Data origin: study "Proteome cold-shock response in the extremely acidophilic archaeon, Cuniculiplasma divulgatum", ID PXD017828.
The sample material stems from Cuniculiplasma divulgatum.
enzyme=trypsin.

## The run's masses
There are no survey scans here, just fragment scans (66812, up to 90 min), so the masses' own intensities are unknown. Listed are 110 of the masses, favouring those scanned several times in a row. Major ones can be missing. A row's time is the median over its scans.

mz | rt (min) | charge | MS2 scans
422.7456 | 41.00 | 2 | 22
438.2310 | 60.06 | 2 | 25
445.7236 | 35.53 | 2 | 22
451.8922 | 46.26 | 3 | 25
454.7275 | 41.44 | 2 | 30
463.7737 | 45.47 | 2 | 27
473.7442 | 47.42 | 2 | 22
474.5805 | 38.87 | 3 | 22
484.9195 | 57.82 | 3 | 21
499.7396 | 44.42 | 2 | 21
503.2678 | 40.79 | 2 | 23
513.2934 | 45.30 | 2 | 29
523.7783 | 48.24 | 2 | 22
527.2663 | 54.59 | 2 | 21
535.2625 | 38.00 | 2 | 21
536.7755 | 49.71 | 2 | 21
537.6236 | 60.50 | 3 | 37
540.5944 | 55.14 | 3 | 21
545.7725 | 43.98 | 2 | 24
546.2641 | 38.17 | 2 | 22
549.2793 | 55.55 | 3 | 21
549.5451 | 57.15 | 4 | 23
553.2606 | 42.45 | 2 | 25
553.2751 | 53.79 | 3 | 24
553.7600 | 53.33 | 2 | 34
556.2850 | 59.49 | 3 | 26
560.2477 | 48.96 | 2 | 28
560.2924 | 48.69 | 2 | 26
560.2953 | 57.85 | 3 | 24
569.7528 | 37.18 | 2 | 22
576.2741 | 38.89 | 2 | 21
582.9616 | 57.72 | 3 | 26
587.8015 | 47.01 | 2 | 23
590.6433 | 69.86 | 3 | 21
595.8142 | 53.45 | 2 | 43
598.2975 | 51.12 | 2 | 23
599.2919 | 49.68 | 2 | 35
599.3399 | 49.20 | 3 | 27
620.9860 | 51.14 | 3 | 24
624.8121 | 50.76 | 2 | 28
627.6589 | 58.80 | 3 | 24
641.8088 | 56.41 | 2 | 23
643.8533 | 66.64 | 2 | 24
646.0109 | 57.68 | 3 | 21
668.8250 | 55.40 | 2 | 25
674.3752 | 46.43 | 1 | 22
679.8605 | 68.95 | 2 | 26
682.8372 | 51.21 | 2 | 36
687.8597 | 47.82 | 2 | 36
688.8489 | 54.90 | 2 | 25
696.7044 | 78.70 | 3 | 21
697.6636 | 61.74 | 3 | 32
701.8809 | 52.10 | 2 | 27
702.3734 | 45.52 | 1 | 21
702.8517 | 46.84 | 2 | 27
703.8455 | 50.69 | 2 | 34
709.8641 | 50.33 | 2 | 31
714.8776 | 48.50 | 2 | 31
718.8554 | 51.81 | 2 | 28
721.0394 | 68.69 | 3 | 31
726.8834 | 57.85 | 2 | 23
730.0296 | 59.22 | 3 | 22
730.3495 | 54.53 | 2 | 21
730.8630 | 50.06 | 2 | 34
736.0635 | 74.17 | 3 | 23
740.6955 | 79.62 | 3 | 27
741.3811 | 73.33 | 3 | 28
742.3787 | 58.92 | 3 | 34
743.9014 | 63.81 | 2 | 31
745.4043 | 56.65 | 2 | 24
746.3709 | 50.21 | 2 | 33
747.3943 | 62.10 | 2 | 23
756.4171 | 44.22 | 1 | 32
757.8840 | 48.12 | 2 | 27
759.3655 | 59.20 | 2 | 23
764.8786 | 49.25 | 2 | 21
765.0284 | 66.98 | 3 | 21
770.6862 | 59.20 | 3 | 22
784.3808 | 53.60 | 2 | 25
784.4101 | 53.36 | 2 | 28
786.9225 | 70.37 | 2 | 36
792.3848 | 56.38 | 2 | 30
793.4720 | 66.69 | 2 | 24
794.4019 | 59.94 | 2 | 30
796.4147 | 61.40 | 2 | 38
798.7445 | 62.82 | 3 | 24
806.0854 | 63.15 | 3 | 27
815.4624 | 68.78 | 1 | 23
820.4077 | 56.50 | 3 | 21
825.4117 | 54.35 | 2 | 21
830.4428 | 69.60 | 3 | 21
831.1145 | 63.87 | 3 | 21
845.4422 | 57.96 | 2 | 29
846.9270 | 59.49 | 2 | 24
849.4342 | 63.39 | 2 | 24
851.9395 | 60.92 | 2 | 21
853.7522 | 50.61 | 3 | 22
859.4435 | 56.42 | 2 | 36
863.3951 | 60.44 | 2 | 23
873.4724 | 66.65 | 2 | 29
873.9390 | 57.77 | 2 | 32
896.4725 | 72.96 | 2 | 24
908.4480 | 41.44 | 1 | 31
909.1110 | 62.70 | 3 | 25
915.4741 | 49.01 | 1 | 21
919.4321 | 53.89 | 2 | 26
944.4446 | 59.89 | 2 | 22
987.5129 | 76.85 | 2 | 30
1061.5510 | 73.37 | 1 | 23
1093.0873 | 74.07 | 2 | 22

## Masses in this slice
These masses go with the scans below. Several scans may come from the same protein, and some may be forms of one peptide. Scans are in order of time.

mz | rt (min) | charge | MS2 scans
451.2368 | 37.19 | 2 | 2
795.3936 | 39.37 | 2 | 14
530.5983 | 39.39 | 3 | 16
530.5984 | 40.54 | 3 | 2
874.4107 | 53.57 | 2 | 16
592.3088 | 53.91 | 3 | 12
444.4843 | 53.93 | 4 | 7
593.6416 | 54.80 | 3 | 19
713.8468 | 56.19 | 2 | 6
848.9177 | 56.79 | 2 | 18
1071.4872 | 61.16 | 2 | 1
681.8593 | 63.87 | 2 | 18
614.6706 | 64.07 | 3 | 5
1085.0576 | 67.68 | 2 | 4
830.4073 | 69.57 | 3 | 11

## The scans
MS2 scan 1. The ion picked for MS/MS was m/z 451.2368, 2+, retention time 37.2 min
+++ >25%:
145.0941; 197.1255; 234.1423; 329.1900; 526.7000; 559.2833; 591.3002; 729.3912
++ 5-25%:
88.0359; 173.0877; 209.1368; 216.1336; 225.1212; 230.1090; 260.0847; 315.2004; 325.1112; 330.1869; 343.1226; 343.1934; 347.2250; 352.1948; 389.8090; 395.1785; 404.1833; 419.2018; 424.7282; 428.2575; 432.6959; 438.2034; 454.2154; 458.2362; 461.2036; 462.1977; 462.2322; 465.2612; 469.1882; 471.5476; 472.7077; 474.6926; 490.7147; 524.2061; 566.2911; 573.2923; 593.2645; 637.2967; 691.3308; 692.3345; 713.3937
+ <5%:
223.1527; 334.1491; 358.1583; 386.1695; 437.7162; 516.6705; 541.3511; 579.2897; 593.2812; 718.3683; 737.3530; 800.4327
Assignments: 329.1900: y3 +PGR; 458.2362: y4 +E; 559.2833: y5 +T; 729.3912: y7 +GI; 800.4327: y8 +A; 230.1090: b3 +TAG; 343.1934: b4 +I; 573.2923: b6 +TE; 315.2004: a4
Proposed peptide: TAGITEPGR
Confidence: good

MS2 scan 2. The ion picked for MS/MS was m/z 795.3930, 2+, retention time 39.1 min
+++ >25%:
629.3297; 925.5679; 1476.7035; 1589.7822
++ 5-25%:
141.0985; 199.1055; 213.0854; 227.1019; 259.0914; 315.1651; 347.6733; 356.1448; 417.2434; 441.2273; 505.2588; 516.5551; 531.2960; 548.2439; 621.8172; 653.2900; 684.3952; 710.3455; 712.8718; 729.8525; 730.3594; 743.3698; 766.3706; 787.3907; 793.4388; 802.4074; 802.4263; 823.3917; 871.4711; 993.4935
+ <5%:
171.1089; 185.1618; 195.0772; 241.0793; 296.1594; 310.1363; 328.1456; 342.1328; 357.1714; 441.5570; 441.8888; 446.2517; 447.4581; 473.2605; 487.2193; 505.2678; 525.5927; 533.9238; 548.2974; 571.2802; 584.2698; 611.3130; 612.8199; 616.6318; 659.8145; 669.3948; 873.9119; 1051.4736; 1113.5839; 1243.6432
Assignments: 766.3706: y6; 823.3917: y7 +G; 993.4935: y9 +GI; 659.8145: y12^2 +TSH; 710.3455: y13^2 +T; 1476.7035: y14 +G; 729.8525: y14-18^2; 1589.7822: parent; 730.3594: y14-18^2 isotope
Proposed peptide: IGTTSHGIGPTYEEK
Confidence: good

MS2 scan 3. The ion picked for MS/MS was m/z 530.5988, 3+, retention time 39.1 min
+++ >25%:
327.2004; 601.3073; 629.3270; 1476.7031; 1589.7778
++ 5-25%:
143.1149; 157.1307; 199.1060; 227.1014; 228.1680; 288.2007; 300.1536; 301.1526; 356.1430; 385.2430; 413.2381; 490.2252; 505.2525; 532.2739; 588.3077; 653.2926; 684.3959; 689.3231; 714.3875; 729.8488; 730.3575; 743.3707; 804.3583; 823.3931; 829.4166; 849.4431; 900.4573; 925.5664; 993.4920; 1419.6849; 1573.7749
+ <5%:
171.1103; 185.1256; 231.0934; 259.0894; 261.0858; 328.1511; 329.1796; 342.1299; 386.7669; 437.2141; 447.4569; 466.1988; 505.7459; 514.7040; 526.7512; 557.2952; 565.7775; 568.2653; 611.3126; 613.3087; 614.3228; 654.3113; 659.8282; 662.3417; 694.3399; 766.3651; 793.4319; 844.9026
Same neutral mass as scan 2, at another charge and at about the same time. Shared peaks include scan 2's y6, y7, y9, y12^2 and y14.
Assignments: 568.2653: y4; 766.3651: y6 +PT; 823.3931: y7 +G; 993.4920: y9 +GI; 565.7775: y10^2 +H; 659.8282: y12^2 +TS; 1419.6849: y13 +T; 1476.7031: y14 +G; 171.1103: b2 +IG; 654.3113: b7; 729.8488: y14-18^2; 1589.7778: parent
Proposed peptide: IGTTSHGIGPTYEEK
Confidence: firm

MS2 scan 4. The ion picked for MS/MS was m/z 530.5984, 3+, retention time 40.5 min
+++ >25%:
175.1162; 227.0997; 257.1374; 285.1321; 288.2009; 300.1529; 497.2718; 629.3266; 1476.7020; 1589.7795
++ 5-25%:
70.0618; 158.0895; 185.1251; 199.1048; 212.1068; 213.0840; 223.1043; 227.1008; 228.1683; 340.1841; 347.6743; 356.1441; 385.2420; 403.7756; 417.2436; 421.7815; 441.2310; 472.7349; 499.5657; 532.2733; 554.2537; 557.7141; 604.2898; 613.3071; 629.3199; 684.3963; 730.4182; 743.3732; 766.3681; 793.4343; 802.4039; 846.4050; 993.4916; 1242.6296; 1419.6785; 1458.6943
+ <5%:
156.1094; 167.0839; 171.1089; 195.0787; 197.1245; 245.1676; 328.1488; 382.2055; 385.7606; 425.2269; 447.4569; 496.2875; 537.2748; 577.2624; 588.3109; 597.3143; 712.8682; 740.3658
The same precursor as scan 3. Shared peaks include scan 3's y6, y9, y13 and y14.
Assignments: 766.3681: y6; 993.4916: y9 +GIG; 1419.6785: y13; 1476.7020: y14 +G; 1458.6943: y14-18; 1589.7795: parent
Proposed peptide: IGTTSHGIGPTYEEK
Confidence: tentative

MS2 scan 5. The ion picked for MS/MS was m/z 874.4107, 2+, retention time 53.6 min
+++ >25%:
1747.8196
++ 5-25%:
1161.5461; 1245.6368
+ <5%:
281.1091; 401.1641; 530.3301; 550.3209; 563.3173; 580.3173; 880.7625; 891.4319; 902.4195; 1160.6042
Assignments: 1161.5461: y11; 1747.8196: parent
Proposed peptide: VGEGPFPTELSGTDADR
Confidence: tentative

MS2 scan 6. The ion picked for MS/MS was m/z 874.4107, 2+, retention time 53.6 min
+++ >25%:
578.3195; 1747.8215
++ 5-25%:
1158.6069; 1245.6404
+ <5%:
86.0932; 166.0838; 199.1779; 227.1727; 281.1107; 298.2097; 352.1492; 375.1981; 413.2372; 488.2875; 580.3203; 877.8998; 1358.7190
Assignments: 1747.8215: parent
Proposed peptide: VGEGPFPTELSGTDADR
Confidence: tentative

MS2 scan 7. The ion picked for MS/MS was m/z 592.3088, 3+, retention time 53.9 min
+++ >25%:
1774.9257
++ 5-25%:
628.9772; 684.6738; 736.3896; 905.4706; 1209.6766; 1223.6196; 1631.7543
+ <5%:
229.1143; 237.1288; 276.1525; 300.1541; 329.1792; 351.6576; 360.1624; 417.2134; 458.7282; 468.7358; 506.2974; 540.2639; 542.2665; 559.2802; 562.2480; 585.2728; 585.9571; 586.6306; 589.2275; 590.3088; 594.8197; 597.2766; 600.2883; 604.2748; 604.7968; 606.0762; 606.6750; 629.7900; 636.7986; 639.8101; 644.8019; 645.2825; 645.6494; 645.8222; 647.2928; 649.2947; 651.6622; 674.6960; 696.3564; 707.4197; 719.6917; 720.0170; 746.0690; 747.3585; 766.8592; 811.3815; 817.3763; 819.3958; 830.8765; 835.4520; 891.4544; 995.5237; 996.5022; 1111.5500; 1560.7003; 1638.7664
Assignments: 597.2766: y5; 696.3564: y6 +V; 594.8197: y10^2; 645.8222: b11-17^2; 586.6306: parent-17^3; 1774.9257: parent
Proposed peptide: LKESEIEHIVETGYK
Confidence: tentative

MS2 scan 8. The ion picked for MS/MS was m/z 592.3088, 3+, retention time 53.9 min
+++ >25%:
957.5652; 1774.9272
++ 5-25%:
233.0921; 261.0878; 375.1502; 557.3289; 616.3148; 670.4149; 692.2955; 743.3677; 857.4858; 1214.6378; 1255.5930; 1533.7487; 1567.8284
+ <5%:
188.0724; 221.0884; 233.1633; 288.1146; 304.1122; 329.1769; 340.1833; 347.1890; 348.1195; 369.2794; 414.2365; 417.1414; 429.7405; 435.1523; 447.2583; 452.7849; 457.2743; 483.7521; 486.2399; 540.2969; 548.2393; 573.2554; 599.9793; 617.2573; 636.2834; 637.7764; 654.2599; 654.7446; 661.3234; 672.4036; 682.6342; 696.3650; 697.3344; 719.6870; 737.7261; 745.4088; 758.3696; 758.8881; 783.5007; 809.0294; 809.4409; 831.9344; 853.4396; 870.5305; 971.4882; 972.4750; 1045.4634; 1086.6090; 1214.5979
Assignments: 696.3650: y6; 809.4409: y7 +I; 1533.7487: y13; 483.7521: b8^2; 540.2969: b9^2 +I; 758.3696: y13-18^2; 1774.9272: parent
Proposed peptide: LKESEIEHIVETGYK
Confidence: tentative

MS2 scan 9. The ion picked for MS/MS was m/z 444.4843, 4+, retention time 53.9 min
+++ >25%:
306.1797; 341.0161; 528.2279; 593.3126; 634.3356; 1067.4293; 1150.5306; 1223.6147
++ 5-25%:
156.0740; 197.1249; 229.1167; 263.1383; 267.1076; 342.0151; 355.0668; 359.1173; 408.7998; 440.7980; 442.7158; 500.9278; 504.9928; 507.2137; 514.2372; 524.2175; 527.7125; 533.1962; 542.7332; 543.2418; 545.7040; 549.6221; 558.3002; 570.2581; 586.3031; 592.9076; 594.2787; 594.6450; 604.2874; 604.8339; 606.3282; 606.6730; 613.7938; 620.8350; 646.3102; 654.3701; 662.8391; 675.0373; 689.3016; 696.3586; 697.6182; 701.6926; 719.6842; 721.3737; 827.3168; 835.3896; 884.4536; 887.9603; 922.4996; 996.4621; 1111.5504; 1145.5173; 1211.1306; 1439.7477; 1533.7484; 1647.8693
Assignments: 696.3586: y6; 1533.7484: y13; 586.3031: y10-17^2; 887.9603: parent^2
Proposed peptide: LKESEIEHIVETGYK
Confidence: tentative

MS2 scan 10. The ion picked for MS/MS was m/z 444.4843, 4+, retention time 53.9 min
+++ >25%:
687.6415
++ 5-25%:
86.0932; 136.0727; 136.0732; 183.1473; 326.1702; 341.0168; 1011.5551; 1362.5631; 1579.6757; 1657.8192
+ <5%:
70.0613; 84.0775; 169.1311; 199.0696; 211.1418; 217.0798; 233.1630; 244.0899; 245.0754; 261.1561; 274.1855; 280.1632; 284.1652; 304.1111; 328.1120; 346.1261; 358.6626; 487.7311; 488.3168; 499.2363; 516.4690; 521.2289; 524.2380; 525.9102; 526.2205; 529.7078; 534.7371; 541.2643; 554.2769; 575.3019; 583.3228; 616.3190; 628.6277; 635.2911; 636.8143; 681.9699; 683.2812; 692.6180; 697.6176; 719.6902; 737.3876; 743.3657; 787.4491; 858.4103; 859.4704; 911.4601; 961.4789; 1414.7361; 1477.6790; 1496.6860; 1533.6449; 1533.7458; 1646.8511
Assignments: 1533.7458: y13; 136.0732: immonium Y
Proposed peptide: LKESEIEHIVETGYK
Confidence: tentative
Alternatives: VKFHREETEDIIMK (speculative)

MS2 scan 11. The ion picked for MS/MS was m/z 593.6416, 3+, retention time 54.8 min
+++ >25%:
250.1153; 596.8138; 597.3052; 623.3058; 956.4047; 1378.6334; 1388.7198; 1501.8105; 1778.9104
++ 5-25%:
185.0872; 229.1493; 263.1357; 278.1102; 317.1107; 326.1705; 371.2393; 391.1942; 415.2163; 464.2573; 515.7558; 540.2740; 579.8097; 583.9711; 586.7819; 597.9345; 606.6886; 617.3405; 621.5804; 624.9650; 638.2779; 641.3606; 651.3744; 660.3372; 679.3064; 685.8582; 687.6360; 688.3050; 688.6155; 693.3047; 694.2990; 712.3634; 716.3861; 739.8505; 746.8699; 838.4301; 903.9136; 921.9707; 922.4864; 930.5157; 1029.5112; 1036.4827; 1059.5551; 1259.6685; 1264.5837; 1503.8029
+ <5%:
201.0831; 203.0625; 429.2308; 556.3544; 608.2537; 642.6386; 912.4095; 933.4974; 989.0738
Assignments: 371.2393: y3 +PVR; 556.3544: y5 +GK; 716.3861: y6 +C(cam); 930.5157: y8 +TL; 1059.5551: y9 +E; 579.8097: y10^2 +V; 1259.6685: y11 +T; 1388.7198: y12 +E; 1501.8105: y13 +I; 278.1102: b2 +NY; 391.1942: b3 +I; 685.8582: y12-18^2; 250.1153: a2; 1778.9104: parent
Proposed peptide: NYIETVETLC(cam)GKPVR
Confidence: firm

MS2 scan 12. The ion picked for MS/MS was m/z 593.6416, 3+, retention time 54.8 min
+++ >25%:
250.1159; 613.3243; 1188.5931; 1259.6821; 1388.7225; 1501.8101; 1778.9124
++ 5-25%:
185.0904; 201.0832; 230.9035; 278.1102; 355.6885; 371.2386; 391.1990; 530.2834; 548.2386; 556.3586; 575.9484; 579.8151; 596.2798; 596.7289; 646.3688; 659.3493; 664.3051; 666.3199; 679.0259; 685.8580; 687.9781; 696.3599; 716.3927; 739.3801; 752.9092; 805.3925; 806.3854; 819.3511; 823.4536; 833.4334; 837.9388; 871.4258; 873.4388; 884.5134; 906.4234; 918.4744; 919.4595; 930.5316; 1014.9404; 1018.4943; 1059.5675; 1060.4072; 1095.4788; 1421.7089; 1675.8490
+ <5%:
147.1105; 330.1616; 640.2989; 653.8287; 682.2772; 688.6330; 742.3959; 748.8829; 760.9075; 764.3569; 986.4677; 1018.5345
Same precursor as scan 11 and at about the same time. Shared peaks include scan 11's y5, y6, y8, y9, y10^2, y11, y12 and y13.
Assignments: 371.2386: y3 +PVR; 556.3586: y5 +GK; 716.3927: y6 +C(cam); 930.5316: y8 +TL; 1059.5675: y9 +E; 530.2834: y9^2; 579.8151: y10^2 +V; 1259.6821: y11 +T; 1388.7225: y12 +E; 1501.8101: y13 +I; 278.1102: b2 +NY; 391.1990: b3 +I; 685.8580: y12-18^2; 742.3959: y13-18^2; 250.1159: a2; 1778.9124: parent
Proposed peptide: NYIETVETLC(cam)GKPVR
Confidence: firm

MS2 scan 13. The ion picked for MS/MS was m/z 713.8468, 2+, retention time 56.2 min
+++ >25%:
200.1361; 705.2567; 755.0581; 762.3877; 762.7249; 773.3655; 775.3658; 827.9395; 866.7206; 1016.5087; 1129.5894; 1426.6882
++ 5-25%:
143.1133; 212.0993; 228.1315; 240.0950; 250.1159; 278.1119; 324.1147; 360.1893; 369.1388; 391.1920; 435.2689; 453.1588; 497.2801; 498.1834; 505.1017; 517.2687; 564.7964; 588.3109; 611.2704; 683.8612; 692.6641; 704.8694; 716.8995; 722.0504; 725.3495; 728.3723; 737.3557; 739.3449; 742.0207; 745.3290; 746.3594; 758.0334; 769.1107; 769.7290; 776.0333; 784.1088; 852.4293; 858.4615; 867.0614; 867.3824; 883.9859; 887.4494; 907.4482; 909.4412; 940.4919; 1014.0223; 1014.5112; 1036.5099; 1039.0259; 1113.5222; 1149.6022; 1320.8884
Assignments: none made
Proposed peptide: no reliable match

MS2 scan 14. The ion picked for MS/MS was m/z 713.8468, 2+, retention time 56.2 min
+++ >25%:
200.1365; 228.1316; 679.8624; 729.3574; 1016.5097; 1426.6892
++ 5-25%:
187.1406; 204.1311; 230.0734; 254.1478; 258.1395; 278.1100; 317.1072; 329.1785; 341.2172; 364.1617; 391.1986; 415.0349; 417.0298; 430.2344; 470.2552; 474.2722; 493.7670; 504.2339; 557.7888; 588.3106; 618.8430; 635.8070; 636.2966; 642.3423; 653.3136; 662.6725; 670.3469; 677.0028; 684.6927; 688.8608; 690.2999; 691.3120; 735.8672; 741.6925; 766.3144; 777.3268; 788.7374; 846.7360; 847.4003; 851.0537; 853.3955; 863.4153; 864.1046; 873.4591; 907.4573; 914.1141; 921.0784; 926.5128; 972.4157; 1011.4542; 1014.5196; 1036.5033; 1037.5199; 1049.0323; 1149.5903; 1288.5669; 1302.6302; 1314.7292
Against scan 11, this peptide measures about 352.22 Da lighter. The peaks in common include that scan's b2 and b3. Moved by the same mass: scan 11's y5 to 204.1311 (y2 here), y6 to 364.1617 (y3 here), y11 to 907.4573 (y8 here), y12 to 1036.5033 (y9 here), y13 to 1149.5903 (y10 here).
Assignments: 204.1311: y2 +GK; 364.1617: y3 +C(cam); 907.4573: y8; 1036.5033: y9 +E; 1149.5903: y10 +I; 278.1100: b2 +NY; 391.1986: b3 +I; 690.2999: y6-17; 1426.6892: parent
Proposed peptide: NYIETVETLC(cam)GK
Confidence: fair

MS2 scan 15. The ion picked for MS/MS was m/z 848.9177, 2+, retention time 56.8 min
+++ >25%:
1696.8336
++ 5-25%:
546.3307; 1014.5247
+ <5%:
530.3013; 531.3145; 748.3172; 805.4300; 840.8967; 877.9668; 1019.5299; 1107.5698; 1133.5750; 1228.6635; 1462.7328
Assignments: 805.4300: y7; 1019.5299: y9 +DV; 1133.5750: y10 +N; 1462.7328: y13 +SEL; 1228.6635: y11-18; 1696.8336: parent
Proposed peptide: YASELNDVDELSITK
Confidence: good

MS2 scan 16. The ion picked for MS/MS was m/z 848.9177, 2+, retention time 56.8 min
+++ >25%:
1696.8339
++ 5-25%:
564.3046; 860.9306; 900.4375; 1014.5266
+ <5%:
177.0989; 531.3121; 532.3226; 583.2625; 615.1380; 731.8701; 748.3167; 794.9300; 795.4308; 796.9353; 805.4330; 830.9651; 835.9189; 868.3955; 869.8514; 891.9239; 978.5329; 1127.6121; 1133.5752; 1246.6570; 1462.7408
The same precursor as scan 15 and at about the same time. Recurring here: scan 15's y7, y10 and y13.
Assignments: 805.4330: y7; 1133.5752: y10 +NDV; 1246.6570: y11 +L; 1462.7408: y13 +SE; 731.8701: y13^2; 1696.8339: parent
Proposed peptide: YASELNDVDELSITK
Confidence: good

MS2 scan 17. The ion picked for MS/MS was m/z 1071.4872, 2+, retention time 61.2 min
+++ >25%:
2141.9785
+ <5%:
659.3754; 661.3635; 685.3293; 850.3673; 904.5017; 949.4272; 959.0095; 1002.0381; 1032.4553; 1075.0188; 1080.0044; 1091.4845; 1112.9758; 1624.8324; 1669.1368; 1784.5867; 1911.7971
Assignments: none made
Proposed peptide: no reliable match

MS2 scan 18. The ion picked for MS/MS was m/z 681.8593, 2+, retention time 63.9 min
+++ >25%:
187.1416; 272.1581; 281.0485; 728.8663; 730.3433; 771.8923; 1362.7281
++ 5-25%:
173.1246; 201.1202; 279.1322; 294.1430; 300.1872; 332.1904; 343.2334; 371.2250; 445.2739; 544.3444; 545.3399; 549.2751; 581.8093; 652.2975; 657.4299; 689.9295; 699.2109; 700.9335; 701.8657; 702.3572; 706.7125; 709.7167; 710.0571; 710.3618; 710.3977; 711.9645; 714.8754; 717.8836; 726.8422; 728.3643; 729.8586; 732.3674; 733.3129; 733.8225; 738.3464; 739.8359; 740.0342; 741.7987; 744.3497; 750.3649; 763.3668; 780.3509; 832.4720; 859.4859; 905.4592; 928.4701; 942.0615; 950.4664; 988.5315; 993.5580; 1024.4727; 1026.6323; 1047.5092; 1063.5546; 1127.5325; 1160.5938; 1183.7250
Assignments: 652.2975: y6; 780.3509: y7 +Q; 950.4664: y9 +GL; 1063.5546: y10 +L; 581.8093: y11^2 +V; 201.1202: b2 +SL; 300.1872: b3 +V; 1362.7281: parent
Proposed peptide: SLVLGLQFGDEGK
Confidence: good

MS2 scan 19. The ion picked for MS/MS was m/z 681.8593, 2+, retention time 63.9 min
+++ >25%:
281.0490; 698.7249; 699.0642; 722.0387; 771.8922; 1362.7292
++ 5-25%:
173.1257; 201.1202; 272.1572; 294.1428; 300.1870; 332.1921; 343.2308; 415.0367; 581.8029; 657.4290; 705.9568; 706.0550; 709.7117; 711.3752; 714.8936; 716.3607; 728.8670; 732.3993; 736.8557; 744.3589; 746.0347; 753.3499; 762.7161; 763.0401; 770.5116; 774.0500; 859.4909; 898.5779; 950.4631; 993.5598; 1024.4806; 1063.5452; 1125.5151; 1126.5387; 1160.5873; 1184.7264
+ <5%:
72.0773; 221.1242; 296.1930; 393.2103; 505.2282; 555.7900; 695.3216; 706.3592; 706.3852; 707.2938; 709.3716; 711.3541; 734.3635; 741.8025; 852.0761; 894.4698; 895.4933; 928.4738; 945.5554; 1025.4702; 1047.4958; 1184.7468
The same precursor as scan 18 and at about the same time. The peaks in common include that scan's b2, b3, y9, y10 and y11^2.
Assignments: 505.2282: y5; 950.4631: y9; 1063.5452: y10 +L; 581.8029: y11^2 +V; 201.1202: b2 +SL; 300.1870: b3 +V; 173.1257: a2; 1362.7292: parent
Proposed peptide: SLVLGLQFGDEGK
Confidence: good

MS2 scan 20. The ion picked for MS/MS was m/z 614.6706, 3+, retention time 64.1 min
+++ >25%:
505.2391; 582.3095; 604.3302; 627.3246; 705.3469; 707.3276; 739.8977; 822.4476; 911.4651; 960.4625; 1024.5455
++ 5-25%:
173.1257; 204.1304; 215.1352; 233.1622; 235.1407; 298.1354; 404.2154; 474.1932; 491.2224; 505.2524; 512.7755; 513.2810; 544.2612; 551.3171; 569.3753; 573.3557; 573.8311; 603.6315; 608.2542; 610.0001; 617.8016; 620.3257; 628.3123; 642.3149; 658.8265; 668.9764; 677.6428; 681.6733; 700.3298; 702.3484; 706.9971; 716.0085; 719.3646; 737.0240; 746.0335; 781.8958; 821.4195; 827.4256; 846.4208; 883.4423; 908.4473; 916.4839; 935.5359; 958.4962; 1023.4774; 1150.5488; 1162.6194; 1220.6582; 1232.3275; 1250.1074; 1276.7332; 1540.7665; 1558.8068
Assignments: 1024.5455: b10
Proposed peptide: LNQLANELAGFWPQIK
Confidence: tentative

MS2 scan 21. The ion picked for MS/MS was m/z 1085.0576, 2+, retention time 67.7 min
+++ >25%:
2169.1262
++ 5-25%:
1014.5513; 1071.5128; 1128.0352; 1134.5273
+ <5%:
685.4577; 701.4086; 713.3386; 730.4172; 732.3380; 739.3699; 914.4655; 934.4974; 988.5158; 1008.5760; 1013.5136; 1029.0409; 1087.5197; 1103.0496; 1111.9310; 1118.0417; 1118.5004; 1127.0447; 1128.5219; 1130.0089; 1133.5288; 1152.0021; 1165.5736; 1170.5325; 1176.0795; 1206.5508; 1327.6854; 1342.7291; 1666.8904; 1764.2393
Assignments: none made
Proposed peptide: not identified

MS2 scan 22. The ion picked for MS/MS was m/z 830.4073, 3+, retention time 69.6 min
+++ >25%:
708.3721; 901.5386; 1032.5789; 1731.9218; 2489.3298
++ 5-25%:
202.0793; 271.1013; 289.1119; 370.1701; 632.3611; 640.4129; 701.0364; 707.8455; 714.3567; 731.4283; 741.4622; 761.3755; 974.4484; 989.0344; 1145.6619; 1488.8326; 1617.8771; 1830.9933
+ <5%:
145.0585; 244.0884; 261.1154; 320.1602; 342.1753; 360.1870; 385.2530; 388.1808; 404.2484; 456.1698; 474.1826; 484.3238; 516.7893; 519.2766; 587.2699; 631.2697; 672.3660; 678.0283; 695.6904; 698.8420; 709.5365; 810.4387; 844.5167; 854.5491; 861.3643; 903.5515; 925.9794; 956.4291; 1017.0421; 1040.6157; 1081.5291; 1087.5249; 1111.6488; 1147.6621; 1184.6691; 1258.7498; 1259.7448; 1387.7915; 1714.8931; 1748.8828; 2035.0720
Assignments: none made
Proposed peptide: no reliable match
Some peaks fit a peptide that may have been co-isolated: LNNIDREPEPSIADALTGVVPLR/3 at m/z 830.44, with 342.1753: b3; 385.2530: y3; 484.3238: y4; 640.4129: y6; 741.4622: y7; 854.5491: y8; 1040.6157: y10; 1081.5291: b9; 1111.6488: y11; 1748.8828: b16; 2035.0720: y19

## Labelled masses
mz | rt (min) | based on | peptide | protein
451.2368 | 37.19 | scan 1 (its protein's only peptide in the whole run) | TAGITEPGR | spt4 (rests on one peptide)
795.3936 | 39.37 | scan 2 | IGTTSHGIGPTYEEK | purA
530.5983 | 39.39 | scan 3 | IGTTSHGIGPTYEEK | purA
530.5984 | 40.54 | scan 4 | IGTTSHGIGPTYEEK (uncertain) | purA, if the peptide is right
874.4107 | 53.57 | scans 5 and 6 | VGEGPFPTELSGTDADR (uncertain) | purA, if the peptide is right
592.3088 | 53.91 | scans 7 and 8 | LKESEIEHIVETGYK (uncertain) | purA, if the peptide is right
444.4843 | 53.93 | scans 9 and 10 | LKESEIEHIVETGYK (uncertain) | purA, if the peptide is right
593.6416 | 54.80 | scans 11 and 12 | NYIETVETLC(cam)GKPVR | purA
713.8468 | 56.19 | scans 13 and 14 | NYIETVETLC(cam)GK (uncertain) | purA, if the peptide is right
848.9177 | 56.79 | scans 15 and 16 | YASELNDVDELSITK | purA
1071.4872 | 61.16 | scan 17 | unknown | -
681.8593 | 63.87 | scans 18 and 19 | SLVLGLQFGDEGK | purA
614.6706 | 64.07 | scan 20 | LNQLANELAGFWPQIK (uncertain) | purA, if the peptide is right
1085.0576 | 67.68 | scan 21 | unknown | -
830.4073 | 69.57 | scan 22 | unknown | -

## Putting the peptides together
- Scans 2, 3, 11, 12, 15, 16, 18 and 19: 4 peptides of Adenylosuccinate synthetase (purA, A0A1N5SIV5). These scans cover residues 3-15, 122-136, 313-327 and 395-409 of its 424 residues. Scans 4, 5, 6, 7, 8, 9, 10, 14 and 20 may belong here too.